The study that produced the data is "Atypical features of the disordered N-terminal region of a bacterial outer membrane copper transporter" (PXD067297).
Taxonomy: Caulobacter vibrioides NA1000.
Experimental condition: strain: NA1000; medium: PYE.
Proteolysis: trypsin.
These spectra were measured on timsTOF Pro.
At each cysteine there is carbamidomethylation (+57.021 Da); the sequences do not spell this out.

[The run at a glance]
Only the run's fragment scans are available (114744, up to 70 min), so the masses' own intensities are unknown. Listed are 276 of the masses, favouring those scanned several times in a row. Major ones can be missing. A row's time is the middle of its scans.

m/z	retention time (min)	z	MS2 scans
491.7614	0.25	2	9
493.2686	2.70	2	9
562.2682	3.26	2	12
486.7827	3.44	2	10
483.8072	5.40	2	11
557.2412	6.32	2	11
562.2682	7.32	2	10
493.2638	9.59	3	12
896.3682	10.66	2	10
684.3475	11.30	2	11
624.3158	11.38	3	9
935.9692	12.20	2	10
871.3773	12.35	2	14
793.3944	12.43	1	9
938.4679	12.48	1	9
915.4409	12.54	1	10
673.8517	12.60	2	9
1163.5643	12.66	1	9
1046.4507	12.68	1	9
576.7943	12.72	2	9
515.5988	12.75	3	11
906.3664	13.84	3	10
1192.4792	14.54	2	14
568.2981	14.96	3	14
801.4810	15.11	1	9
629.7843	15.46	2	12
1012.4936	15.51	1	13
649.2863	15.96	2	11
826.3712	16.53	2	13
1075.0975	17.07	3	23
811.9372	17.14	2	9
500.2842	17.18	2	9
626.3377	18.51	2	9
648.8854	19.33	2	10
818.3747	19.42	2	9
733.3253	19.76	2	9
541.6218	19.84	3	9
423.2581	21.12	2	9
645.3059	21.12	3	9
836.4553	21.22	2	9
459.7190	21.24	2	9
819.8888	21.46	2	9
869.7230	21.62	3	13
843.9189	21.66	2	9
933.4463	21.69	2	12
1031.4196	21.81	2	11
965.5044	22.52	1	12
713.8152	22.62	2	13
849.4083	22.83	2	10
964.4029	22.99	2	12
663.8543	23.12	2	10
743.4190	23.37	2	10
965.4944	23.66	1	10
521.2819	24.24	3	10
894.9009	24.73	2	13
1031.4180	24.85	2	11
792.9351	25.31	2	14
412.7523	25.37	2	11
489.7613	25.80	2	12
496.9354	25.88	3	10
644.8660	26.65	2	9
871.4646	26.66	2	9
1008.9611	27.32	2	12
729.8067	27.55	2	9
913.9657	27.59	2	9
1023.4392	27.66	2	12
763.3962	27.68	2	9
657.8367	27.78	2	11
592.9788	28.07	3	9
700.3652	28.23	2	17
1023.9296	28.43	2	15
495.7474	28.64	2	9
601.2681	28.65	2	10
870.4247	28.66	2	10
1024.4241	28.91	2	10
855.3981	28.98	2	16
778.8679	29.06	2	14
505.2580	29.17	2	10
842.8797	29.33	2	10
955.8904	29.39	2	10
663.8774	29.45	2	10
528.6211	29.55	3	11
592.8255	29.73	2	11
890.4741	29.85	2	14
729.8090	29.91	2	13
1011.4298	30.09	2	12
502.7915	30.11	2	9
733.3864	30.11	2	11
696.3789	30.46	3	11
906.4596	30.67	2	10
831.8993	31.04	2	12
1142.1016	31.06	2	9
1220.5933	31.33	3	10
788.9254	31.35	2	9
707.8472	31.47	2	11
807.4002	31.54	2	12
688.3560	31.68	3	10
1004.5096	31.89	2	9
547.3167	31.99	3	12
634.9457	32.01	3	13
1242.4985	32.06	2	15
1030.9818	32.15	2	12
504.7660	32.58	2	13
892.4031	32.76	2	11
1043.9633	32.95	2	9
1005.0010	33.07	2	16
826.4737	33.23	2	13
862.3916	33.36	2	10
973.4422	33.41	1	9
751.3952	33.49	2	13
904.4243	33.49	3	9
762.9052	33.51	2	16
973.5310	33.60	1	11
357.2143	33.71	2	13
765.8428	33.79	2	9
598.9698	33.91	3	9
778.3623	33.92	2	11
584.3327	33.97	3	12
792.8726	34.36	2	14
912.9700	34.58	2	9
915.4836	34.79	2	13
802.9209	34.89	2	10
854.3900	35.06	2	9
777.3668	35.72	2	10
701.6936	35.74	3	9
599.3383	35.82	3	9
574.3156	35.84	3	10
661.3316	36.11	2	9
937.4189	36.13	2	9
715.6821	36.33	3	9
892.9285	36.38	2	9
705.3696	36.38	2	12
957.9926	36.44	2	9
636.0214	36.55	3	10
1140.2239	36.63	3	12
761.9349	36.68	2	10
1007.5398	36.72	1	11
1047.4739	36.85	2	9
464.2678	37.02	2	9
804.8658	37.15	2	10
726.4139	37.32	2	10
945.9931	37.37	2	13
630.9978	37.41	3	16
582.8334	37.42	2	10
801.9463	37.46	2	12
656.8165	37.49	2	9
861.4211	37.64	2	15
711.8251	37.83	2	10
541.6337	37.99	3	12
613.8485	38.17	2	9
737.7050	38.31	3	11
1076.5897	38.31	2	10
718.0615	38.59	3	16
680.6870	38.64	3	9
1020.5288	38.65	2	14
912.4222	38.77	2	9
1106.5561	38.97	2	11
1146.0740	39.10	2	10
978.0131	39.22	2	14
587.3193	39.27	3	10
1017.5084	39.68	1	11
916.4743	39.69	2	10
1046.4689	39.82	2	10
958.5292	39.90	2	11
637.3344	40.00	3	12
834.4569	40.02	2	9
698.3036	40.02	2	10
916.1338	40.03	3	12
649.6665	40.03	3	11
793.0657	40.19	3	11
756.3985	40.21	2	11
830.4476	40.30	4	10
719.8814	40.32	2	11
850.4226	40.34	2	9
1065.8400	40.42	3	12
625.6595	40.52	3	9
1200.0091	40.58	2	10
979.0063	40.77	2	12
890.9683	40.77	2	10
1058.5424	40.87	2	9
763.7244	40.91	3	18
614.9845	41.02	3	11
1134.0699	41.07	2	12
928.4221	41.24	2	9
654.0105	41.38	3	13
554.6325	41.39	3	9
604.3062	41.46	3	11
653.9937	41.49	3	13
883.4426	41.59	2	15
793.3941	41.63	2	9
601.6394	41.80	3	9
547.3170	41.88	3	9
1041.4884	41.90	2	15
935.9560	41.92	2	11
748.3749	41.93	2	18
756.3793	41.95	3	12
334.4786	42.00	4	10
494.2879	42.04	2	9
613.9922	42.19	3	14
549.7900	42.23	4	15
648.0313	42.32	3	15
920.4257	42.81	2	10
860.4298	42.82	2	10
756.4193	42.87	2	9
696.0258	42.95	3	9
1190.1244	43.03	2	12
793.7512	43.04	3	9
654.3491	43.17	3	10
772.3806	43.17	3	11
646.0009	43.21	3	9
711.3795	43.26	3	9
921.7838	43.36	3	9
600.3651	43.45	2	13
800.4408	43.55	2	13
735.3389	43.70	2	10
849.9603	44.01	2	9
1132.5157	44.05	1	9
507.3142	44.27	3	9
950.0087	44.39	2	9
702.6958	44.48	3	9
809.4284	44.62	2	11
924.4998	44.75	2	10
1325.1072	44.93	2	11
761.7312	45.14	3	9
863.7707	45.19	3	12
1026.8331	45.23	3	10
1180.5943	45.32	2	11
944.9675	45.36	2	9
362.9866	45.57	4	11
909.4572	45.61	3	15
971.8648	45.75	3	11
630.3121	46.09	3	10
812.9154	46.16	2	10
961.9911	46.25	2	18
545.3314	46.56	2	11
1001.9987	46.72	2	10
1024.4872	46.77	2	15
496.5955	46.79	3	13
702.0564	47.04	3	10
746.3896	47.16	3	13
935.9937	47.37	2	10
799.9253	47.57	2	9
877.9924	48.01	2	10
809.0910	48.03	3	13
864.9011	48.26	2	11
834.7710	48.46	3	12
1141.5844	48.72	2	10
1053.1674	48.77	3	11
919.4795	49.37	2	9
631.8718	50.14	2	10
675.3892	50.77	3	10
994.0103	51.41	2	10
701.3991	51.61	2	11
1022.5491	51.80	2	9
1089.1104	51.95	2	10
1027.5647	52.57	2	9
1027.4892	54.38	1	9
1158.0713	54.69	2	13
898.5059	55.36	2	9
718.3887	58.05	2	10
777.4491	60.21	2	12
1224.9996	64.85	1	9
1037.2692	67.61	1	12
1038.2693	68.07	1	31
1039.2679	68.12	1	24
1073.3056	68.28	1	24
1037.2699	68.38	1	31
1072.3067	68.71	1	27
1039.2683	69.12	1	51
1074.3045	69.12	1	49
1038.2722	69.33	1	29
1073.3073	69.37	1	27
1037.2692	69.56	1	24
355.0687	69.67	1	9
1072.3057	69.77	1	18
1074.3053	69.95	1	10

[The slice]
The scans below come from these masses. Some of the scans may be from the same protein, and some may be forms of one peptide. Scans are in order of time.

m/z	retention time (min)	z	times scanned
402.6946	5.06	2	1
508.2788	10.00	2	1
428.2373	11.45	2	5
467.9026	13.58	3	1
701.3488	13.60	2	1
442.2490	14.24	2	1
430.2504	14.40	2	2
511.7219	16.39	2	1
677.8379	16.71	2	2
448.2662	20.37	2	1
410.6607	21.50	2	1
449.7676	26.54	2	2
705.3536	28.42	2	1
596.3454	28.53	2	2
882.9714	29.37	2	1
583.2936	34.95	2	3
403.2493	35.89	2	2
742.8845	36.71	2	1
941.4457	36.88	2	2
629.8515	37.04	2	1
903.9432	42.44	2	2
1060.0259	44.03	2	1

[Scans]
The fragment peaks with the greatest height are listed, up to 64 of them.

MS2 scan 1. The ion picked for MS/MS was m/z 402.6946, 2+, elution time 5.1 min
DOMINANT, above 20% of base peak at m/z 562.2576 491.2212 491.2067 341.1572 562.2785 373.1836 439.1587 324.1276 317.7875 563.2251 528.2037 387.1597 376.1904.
Assignments: 376.1904 -> y3, 491.2212 -> y4, 562.2576 -> y5
Shortlist:
#1 ELADNSR	confident, 99%
From: PAS-containing EAL phosphodiesterase (CCNA_01140, A0A0H3C782)

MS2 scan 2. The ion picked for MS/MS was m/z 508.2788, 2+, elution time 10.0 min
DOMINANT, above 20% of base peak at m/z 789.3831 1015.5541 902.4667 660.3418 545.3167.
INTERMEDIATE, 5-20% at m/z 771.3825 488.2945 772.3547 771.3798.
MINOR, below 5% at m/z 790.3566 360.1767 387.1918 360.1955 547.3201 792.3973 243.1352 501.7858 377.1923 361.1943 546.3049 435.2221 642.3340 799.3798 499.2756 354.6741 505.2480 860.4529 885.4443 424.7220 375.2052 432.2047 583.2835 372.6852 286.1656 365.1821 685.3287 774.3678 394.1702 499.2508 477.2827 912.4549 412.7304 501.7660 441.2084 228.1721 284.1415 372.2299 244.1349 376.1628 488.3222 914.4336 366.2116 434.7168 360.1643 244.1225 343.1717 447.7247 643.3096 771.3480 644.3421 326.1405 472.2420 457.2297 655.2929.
Assignments: 243.1352 -> internal-LE, 343.1717 -> y3-NH3, 360.1955 -> y3, 488.2945 -> y4, 499.2756 -> precursor-H2O++, 545.3167 -> y5, 642.3340 -> y6-H2O, 643.3096 -> y6-NH3, 660.3418 -> y6, 771.3798 -> y7-H2O, 772.3547 -> y7-NH3, 789.3831 -> y7, 885.4443 -> y8-NH3, 902.4667 -> y8, 1015.5541 -> precursor
Shortlist:
#1 LLEDGKGQR	confident, 99%
From: YdcF-like family protein (CCNA_02301, A0A0H3C9H1)

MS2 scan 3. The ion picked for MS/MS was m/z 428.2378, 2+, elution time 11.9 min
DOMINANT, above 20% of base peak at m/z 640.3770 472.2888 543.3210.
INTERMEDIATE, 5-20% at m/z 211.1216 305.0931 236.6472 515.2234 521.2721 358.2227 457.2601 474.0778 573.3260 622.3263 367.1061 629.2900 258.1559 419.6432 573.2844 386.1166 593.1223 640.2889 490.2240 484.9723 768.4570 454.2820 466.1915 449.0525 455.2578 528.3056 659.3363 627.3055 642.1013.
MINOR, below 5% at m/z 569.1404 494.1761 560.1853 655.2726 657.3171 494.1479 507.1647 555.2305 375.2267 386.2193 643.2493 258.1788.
Assignments: 236.6472 -> y4++, 258.1559 -> y2-H2O, 454.2820 -> y4-H2O, 455.2578 -> y4-NH3, 472.2888 -> y4, 543.3210 -> y5, 640.3770 -> y6
Shortlist:
#1 SGAPAPVTR	probable, 90%
From: Tetraacyldisaccharide 4'-kinase (lpxK, B8GYH3)

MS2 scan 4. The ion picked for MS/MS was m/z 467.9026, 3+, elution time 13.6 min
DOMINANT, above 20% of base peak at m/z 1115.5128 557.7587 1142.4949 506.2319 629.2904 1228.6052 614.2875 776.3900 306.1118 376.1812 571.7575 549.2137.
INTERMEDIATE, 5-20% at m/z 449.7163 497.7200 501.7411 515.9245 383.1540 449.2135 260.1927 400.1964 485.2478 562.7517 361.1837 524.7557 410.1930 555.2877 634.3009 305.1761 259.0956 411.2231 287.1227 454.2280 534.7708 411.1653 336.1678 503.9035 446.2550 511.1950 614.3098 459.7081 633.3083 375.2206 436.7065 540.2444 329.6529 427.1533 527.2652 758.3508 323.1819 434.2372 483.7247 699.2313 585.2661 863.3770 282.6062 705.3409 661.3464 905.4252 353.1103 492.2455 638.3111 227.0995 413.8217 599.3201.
Assignments: 260.1927 -> y2, 336.1678 -> b5++, 376.1812 -> b6-NH3++, 400.1964 -> b3, 449.2135 -> b7++, 449.7163 -> b7++ 13C, 497.7200 -> b8-NH3++, 506.2319 -> b8++, 562.7517 -> b9-H2O++, 571.7575 -> b9++, 1142.4949 -> b9
Shortlist:
#1 QRDDRPENMIK	probable, 85%
From: PAS-containing EAL phosphodiesterase (CCNA_01140, A0A0H3C782)

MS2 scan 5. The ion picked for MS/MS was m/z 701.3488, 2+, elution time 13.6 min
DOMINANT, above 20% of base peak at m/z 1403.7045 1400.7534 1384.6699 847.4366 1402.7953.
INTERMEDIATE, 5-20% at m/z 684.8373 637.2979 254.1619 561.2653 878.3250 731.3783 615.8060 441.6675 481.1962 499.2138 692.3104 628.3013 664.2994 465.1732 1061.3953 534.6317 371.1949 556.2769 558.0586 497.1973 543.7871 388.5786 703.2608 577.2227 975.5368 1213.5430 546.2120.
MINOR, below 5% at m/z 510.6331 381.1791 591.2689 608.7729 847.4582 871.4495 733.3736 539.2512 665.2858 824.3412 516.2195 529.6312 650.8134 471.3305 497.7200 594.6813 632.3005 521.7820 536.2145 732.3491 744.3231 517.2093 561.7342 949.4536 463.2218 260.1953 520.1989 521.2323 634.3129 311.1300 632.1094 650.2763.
Assignments: 260.1953 -> y2, 497.7200 -> b8-NH3++, 628.3013 -> b10++, 634.3129 -> y5, 731.3783 -> y6
Shortlist:
#1 QRDDRPENMIK	probable, 90%
From: PAS-containing EAL phosphodiesterase (CCNA_01140, A0A0H3C782)

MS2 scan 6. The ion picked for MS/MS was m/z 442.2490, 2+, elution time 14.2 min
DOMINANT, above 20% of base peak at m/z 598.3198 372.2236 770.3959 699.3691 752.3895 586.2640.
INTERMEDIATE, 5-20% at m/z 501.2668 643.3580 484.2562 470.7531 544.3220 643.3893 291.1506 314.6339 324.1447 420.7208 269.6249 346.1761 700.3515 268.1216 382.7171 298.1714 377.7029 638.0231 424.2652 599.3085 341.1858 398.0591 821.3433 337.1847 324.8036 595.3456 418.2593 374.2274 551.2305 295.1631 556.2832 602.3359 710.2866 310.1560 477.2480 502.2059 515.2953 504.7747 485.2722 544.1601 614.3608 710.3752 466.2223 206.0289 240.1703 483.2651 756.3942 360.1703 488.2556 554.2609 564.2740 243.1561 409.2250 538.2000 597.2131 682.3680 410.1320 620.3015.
Assignments: 291.1506 -> y5-NH3++, 341.1858 -> y6-H2O++, 372.2236 -> y3, 501.2668 -> y4, 598.3198 -> y5, 699.3691 -> y6, 752.3895 -> y7-H2O, 770.3959 -> y7
Shortlist:
#1 LATPEPQK	confident, 99%
From: Exodeoxyribonuclease III (CCNA_03821, A0A0H3CG43)

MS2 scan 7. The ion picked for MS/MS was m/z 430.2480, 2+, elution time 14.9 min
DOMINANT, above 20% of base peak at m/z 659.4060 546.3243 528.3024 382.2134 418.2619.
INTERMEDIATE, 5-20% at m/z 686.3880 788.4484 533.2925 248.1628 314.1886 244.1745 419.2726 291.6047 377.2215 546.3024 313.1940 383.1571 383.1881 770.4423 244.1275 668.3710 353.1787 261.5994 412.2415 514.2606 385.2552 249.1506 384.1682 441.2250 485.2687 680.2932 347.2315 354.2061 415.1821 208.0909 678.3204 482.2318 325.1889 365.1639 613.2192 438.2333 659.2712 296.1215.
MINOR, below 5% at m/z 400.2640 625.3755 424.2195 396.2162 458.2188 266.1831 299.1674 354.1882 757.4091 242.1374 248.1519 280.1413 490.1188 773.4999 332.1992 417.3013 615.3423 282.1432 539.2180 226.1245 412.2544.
Assignments: 248.1628 -> y2, 347.2315 -> y3, 412.2544 -> internal-IQAV, 418.2619 -> y4, 424.2195 -> b4-H2O, 546.3243 -> y5, 659.4060 -> y6, 770.4423 -> y7-H2O, 788.4484 -> y7
Shortlist:
#1 AEIQAVTK	confident, 99%
From: YdcF-like family protein (CCNA_02301, A0A0H3C9H1)

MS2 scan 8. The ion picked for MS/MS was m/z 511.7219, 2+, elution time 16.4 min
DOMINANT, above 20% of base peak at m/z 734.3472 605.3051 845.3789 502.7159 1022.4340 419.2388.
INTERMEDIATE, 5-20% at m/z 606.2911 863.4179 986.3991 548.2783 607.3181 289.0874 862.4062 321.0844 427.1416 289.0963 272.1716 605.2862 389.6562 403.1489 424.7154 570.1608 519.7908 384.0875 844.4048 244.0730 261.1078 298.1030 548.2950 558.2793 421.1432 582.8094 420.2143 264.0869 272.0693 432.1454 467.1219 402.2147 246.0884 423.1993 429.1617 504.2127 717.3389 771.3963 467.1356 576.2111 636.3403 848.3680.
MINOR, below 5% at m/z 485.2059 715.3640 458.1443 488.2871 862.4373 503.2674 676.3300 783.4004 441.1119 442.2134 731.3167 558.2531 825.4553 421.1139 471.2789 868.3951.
Assignments: 272.0693 -> b2-NH3, 272.1716 -> y2, 289.0963 -> b2, 402.2147 -> y3-NH3, 419.2388 -> y3, 502.7159 -> precursor-H2O++, 548.2783 -> y4, 605.3051 -> y5, 734.3472 -> y6, 845.3789 -> y7-NH3, 862.4062 -> y7, 1022.4340 -> precursor
Shortlist:
#1 CQEGEFPR	confident, 99%
From: Exodeoxyribonuclease III (CCNA_03821, A0A0H3CG43)

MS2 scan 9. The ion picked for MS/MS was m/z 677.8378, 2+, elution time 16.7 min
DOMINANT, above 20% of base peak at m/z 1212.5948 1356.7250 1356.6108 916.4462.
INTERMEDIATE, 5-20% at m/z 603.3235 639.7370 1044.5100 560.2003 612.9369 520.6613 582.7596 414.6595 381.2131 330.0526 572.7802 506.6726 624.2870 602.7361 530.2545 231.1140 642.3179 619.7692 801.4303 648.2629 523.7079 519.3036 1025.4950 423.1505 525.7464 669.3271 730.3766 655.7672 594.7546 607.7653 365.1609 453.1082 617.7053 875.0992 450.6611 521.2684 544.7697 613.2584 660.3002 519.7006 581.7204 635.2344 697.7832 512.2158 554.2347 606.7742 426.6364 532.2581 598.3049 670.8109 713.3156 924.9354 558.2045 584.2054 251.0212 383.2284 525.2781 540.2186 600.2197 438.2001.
Assignments: 642.3179 -> y13++, 669.3271 -> precursor-NH3++, 730.3766 -> y6, 801.4303 -> y7, 916.4462 -> y8, 1044.5100 -> y10, 1212.5948 -> y12
Shortlist:
#1 AAPAGADAQAQDLR	probable, 90%
From: Type IV secretion system protein virB4 (CCNA_02501, A0A0H3CAP0)

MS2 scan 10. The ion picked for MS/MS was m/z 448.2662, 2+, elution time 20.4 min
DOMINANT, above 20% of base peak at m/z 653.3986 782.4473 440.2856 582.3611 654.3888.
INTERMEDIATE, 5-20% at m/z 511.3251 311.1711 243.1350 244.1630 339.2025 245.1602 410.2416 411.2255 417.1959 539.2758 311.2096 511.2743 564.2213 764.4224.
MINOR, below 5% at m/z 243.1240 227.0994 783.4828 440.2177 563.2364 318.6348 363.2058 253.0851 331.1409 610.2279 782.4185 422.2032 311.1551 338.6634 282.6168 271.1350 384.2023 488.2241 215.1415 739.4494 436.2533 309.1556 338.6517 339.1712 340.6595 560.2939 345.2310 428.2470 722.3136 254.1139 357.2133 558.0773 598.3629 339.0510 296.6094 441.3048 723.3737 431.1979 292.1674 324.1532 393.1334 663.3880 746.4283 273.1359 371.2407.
Assignments: 215.1415 -> a2, 243.1350 -> b2, 244.1630 -> y2, 311.1711 -> internal-AAAP, 339.2025 -> internal-AAPV, 440.2856 -> y4, 511.3251 -> y5, 582.3611 -> y6, 653.3986 -> y7, 764.4224 -> y8-H2O, 782.4473 -> y8
Shortlist:
#1 LEAAAPVPK	confident, 99%
From: Tetraacyldisaccharide 4'-kinase (lpxK, B8GYH3)

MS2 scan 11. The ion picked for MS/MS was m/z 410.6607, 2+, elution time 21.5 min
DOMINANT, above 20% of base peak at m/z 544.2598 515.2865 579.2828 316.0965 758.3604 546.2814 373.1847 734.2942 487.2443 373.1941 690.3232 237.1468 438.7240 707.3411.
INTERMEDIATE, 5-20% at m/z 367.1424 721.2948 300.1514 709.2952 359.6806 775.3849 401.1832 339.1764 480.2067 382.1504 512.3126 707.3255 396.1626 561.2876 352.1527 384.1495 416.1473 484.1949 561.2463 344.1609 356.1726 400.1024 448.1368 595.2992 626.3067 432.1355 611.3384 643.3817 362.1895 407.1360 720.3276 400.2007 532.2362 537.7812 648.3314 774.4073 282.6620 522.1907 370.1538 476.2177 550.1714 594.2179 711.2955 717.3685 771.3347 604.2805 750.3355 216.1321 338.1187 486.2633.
Assignments: -
Shortlist: no peptide assigned

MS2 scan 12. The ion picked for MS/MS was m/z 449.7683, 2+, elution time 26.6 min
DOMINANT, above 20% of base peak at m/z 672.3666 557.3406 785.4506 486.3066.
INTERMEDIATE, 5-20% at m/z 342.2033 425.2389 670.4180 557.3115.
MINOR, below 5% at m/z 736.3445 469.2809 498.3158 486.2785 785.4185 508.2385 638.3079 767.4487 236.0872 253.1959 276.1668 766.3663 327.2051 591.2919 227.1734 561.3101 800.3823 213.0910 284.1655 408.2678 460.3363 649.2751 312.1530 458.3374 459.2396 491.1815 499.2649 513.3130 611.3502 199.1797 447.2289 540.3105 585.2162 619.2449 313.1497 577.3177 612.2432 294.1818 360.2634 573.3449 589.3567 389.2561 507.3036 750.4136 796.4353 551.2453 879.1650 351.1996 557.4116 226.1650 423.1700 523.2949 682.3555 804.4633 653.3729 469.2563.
Assignments: 199.1797 -> a2, 227.1734 -> b2, 276.1668 -> y2, 342.2033 -> b3, 389.2561 -> y3, 469.2809 -> y4-NH3, 486.3066 -> y4, 540.3105 -> y5-NH3, 557.3406 -> y5, 672.3666 -> y6, 767.4487 -> y7-H2O, 785.4506 -> y7
Shortlist:
#1 ILDAPITR	confident, 99%
From: Type IV secretion system protein virB4 (CCNA_02501, A0A0H3CAP0)

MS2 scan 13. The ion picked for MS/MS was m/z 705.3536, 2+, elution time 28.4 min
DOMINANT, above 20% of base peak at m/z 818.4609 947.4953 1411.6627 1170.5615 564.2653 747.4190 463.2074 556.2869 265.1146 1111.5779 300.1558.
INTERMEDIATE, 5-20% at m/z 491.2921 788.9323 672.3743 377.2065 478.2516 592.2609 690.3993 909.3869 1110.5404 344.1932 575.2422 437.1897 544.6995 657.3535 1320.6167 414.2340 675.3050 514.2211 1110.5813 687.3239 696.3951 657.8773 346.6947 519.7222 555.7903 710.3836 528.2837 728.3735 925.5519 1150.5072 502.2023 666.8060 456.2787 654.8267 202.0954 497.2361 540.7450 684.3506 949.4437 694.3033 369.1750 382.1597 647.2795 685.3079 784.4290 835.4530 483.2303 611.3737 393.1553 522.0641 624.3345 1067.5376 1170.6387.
Assignments: 300.1558 -> b3, 377.2065 -> y3, 478.2516 -> y4, 555.7903 -> y10++, 564.2653 -> a5, 592.2609 -> b5, 690.3993 -> y6, 747.4190 -> y7, 818.4609 -> y8, 947.4953 -> y9, 1110.5813 -> y10
Shortlist:
#1 AEVYEAGLVTTEK	probable, 90%
From: Tetraacyldisaccharide 4'-kinase (lpxK, B8GYH3)

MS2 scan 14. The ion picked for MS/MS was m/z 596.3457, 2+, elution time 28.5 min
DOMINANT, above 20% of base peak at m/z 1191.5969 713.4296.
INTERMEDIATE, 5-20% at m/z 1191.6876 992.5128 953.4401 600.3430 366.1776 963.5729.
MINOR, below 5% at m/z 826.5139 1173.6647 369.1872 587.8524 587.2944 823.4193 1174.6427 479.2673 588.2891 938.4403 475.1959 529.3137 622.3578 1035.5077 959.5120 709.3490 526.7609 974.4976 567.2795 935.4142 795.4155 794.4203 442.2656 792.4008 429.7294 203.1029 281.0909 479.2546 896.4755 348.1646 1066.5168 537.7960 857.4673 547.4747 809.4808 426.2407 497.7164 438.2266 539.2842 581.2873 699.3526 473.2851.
Assignments: 348.1646 -> b3-H2O, 366.1776 -> b3, 473.2851 -> y9-H2O++, 479.2673 -> b4, 529.3137 -> y5, 600.3430 -> y6, 713.4296 -> y7, 809.4808 -> y8-NH3, 826.5139 -> y8, 963.5729 -> y9, 1191.6876 -> precursor
Shortlist:
#1 LDHILASPGLR	confident, 99%
From: Exodeoxyribonuclease III (CCNA_03821, A0A0H3CG43)

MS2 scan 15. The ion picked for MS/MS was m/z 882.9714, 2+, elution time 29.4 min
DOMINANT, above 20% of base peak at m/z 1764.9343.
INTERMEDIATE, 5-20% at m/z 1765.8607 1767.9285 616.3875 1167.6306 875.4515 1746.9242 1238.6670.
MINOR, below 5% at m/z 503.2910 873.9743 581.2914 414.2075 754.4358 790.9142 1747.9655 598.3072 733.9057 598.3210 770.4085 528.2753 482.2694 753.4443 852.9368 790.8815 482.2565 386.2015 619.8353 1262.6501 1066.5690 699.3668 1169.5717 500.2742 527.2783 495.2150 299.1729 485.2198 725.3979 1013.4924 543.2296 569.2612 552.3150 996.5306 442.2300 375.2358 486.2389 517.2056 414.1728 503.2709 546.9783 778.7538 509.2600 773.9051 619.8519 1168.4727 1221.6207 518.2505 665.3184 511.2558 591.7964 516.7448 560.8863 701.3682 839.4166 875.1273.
Assignments: 299.1729 -> internal-NLA, 375.2358 -> y3, 503.2910 -> y4, 527.2783 -> b5, 581.2914 -> b6-NH3, 598.3210 -> b6, 616.3875 -> y5, 619.8353 -> y11++, 699.3668 -> b7, 753.4443 -> y6, 770.4085 -> b8, 790.9142 -> y14++, 873.9743 -> precursor-H2O++, 1066.5690 -> y9, 1167.6306 -> y10, 1221.6207 -> y11-NH3, 1238.6670 -> y11, 1262.6501 -> b12, 1764.9343 -> precursor
Shortlist:
#1 AIDNLATANQHIQSLR	confident, 99%
From: PAS-containing EAL phosphodiesterase (CCNA_01140, A0A0H3C782)

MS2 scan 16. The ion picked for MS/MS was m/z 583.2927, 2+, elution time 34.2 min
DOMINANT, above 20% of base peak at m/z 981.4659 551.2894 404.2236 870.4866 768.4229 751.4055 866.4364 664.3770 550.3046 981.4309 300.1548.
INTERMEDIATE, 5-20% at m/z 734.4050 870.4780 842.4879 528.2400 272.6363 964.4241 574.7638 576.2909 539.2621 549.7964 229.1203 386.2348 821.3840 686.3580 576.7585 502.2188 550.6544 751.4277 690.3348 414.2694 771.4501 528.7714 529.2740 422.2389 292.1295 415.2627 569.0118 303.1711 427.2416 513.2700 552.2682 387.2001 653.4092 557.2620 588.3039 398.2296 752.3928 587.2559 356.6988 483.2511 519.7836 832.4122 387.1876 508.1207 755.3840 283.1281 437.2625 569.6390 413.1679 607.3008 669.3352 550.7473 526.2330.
Assignments: 229.1203 -> internal-LD, 300.1548 -> b3, 387.2001 -> y3-NH3, 404.2236 -> y3, 502.2188 -> b5, 539.2621 -> y9-NH3++, 551.2894 -> y4, 664.3770 -> y5, 751.4055 -> y6, 866.4364 -> y7, 964.4241 -> y8-NH3, 981.4659 -> y8
Shortlist:
#1 ALDDSIFTQR	confident, 99%
From: Type IV secretion system protein virB4 (CCNA_02501, A0A0H3CAP0)

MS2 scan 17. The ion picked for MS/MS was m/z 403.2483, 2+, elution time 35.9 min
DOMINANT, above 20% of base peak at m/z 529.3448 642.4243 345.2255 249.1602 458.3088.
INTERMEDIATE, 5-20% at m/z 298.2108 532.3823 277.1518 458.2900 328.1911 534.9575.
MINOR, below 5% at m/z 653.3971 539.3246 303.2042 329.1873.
Assignments: 249.1602 -> a2, 277.1518 -> b2, 298.2108 -> internal-LAI, 345.2255 -> y3, 458.3088 -> y4, 529.3448 -> y5, 642.4243 -> y6
Shortlist:
#1 YLAILGR	probable, 95%
#2 LYALGIR	unlikely, 5%
From: YdcF-like family protein (CCNA_02301, A0A0H3C9H1)

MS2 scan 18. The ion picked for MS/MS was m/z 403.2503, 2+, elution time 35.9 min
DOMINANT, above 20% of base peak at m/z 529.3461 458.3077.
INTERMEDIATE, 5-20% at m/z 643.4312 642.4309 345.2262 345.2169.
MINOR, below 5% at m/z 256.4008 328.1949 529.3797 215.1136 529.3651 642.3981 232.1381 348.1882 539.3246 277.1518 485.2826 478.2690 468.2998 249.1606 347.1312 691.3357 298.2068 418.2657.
The same precursor as scan 17 and at about the same time. The peaks in common include scan 17's b2, y3, y4, y5 and y6.
Assignments: 215.1136 -> y2-NH3, 232.1381 -> y2, 249.1606 -> a2, 277.1518 -> b2, 328.1949 -> y3-NH3, 345.2262 -> y3, 348.1882 -> b3, 458.3077 -> y4, 529.3461 -> y5, 642.4309 -> y6
Shortlist:
#1 YLAILGR	confident, 99%
From: YdcF-like family protein (CCNA_02301, A0A0H3C9H1)

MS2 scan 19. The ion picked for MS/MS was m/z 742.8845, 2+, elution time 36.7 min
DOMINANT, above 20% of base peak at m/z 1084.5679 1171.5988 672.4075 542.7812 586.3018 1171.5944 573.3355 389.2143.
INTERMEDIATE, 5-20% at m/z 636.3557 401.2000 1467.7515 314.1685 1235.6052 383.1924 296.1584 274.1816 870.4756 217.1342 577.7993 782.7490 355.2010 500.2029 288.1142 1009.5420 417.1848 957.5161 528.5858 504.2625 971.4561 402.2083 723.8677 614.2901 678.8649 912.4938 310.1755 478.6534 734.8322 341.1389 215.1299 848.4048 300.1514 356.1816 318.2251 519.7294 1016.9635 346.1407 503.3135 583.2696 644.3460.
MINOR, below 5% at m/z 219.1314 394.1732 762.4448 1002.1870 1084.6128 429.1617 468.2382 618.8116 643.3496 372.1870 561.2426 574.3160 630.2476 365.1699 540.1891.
Assignments: 296.1584 -> b3-H2O, 314.1685 -> b3, 372.1870 -> y3-NH3, 383.1924 -> b4-H2O, 389.2143 -> y3, 401.2000 -> b4, 429.1617 -> internal-SPDE, 542.7812 -> y10++, 573.3355 -> y5, 577.7993 -> y11-NH3++, 583.2696 -> internal-PDEAVA, 586.3018 -> y11++, 672.4075 -> y6, 1084.5679 -> y10, 1171.5944 -> y11
Shortlist:
#1 EALSPDEAVALDVR	probable, 90%
From: PAS-containing EAL phosphodiesterase (CCNA_01140, A0A0H3C782)

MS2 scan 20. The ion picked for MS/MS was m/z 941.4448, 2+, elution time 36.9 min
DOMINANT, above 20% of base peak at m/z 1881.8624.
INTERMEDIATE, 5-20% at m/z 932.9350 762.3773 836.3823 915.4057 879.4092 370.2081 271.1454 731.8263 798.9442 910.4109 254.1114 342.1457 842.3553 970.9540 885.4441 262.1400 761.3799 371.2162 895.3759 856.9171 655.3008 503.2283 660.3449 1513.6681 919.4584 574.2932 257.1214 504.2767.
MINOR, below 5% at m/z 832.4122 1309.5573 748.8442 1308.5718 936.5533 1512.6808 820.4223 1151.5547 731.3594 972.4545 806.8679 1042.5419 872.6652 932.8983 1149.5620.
Assignments: 254.1114 -> b3-NH3, 271.1454 -> b3, 370.2081 -> b4, 504.2767 -> y4, 574.2932 -> b6, 761.3799 -> y7, 832.4122 -> y8, 919.4584 -> y9, 932.9350 -> precursor-NH3++, 1308.5718 -> y12, 1512.6808 -> y14, 1881.8624 -> precursor
Shortlist:
#1 NGVVGFCTQSAADALESR	probable, 90%
From: Type IV secretion system protein virB4 (CCNA_02501, A0A0H3CAP0)

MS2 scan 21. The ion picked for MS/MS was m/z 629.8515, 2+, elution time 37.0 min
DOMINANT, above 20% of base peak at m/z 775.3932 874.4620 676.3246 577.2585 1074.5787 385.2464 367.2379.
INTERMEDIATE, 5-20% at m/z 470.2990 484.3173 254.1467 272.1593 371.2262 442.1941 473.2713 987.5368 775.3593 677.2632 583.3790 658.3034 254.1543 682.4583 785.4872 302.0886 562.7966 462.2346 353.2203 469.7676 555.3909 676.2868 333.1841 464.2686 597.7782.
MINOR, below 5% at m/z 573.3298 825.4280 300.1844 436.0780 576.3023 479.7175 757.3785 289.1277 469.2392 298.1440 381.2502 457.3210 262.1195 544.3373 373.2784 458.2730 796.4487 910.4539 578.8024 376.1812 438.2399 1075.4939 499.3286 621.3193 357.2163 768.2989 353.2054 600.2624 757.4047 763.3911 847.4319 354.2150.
Assignments: 254.1467 -> b3-H2O, 272.1593 -> b3, 367.2379 -> b4-H2O, 385.2464 -> b4, 462.2346 -> y4, 484.3173 -> b5, 577.2585 -> y5, 583.3790 -> b6, 658.3034 -> y6-H2O, 676.3246 -> y6, 682.4583 -> b7, 757.3785 -> y7-H2O, 775.3932 -> y7, 874.4620 -> y8, 987.5368 -> y9, 1074.5787 -> y10
Shortlist:
#1 ALSLVVVDGETR	confident, 99%
From: Tetraacyldisaccharide 4'-kinase (lpxK, B8GYH3)

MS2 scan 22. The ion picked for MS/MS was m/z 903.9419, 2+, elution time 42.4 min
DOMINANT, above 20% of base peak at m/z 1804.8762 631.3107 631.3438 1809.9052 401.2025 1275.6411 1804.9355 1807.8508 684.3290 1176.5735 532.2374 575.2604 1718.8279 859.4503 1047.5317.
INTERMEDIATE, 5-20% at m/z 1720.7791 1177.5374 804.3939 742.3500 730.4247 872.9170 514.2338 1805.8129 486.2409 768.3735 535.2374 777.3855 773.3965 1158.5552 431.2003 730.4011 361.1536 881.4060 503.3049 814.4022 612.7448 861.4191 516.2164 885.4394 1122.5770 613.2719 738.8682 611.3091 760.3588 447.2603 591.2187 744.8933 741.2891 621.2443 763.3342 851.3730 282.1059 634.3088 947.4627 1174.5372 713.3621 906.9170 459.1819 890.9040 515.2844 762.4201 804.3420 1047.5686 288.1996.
Assignments: 288.1996 -> y2, 401.2025 -> b4, 514.2338 -> b5-H2O, 532.2374 -> b5, 631.3107 -> b6, 631.3438 -> y5, 730.4011 -> y6, 742.3500 -> b7-H2O, 760.3588 -> b7, 768.3735 -> y13++, 859.4503 -> y7, 861.4191 -> b8, 1047.5317 -> y9, 1158.5552 -> b11-H2O, 1176.5735 -> y10, 1275.6411 -> y11
Shortlist:
#1 TVAEMVETSEVEDVIR	confident, 99%
From: PAS-containing EAL phosphodiesterase (CCNA_01140, A0A0H3C782)

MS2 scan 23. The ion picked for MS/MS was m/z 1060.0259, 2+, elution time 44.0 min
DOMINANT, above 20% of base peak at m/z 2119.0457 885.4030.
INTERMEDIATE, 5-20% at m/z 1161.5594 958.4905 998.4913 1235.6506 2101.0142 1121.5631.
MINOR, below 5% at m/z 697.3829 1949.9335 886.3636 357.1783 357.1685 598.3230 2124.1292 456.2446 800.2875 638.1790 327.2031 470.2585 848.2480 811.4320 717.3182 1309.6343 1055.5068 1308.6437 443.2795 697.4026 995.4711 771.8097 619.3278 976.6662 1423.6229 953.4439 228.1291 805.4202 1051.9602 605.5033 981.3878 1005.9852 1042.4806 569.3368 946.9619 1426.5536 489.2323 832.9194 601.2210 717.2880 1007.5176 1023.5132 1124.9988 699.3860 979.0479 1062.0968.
Assignments: 327.2031 -> b4, 357.1783 -> internal-AGVE, 456.2446 -> b5, 470.2585 -> internal-VEIQ, 569.3368 -> b6, 697.3829 -> b7, 717.3182 -> y7, 811.4320 -> b8, 885.4030 -> y9, 958.4905 -> b9, 998.4913 -> y10, 1121.5631 -> b10, 1161.5594 -> y11, 1308.6437 -> y12, 2119.0457 -> precursor
Shortlist:
#1 VAGVEIQNFYIPAGGDTPDR	probable, 90%
From: Exodeoxyribonuclease III (CCNA_03821, A0A0H3CG43)

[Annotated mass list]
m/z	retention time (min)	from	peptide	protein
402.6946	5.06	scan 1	ELADNSR	PAS-containing EAL phosphodiesterase (A0A0H3C782)
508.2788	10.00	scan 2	LLEDGKGQR	YdcF-like family protein (A0A0H3C9H1)
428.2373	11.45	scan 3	SGAPAPVTR	lpxK
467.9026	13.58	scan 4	QRDDRPENMIK	PAS-containing EAL phosphodiesterase (A0A0H3C782)
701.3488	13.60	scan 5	QRDDRPENMIK	PAS-containing EAL phosphodiesterase (A0A0H3C782)
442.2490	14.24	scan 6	LATPEPQK	Exodeoxyribonuclease III (A0A0H3CG43)
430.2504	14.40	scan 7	AEIQAVTK	YdcF-like family protein (A0A0H3C9H1)
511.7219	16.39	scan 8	CQEGEFPR	Exodeoxyribonuclease III (A0A0H3CG43)
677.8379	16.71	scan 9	AAPAGADAQAQDLR	Type IV secretion system protein virB4 (A0A0H3CAP0)
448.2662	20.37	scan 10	LEAAAPVPK	lpxK
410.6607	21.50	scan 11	unknown	-
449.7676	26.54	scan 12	ILDAPITR	Type IV secretion system protein virB4 (A0A0H3CAP0)
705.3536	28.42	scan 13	AEVYEAGLVTTEK	lpxK
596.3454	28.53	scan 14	LDHILASPGLR	Exodeoxyribonuclease III (A0A0H3CG43)
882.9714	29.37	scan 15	AIDNLATANQHIQSLR	PAS-containing EAL phosphodiesterase (A0A0H3C782)
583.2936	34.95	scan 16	ALDDSIFTQR	Type IV secretion system protein virB4 (A0A0H3CAP0)
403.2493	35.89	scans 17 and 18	YLAILGR	YdcF-like family protein (A0A0H3C9H1)
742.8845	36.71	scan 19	EALSPDEAVALDVR	PAS-containing EAL phosphodiesterase (A0A0H3C782)
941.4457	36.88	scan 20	NGVVGFCTQSAADALESR	Type IV secretion system protein virB4 (A0A0H3CAP0)
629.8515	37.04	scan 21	ALSLVVVDGETR	lpxK
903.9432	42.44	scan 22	TVAEMVETSEVEDVIR	PAS-containing EAL phosphodiesterase (A0A0H3C782)
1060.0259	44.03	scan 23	VAGVEIQNFYIPAGGDTPDR	Exodeoxyribonuclease III (A0A0H3CG43)

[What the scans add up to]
- Scans 1, 4, 5, 15, 19 and 22: 5 peptides of PAS-containing EAL phosphodiesterase (CCNA_01140, A0A0H3C782). These scans cover residues 162-175, 203-213, 399-414, 452-458 and 477-492 of its 535 residues.
- Scans 2, 7, 17 and 18: 3 peptides of YdcF-like family protein (CCNA_02301, A0A0H3C9H1). These scans cover residues 57-65, 78-85 and 179-185 of its 205 residues.
- Scans 3, 10, 13 and 21: 4 peptides of Tetraacyldisaccharide 4'-kinase (lpxK, B8GYH3). These scans cover residues 13-21, 157-168, 228-236 and 286-298 of its 335 residues.
- Scans 6, 8, 14 and 23: 4 peptides of Exodeoxyribonuclease III (CCNA_03821, A0A0H3CG43). These scans cover residues 39-46, 97-116, 195-202 and 223-233 of its 268 residues.
- Scans 9, 12, 16 and 20: 4 peptides of Type IV secretion system protein virB4 (CCNA_02501, A0A0H3CAP0). These scans cover residues 148-161, 609-616, 646-655 and 667-684 of its 794 residues.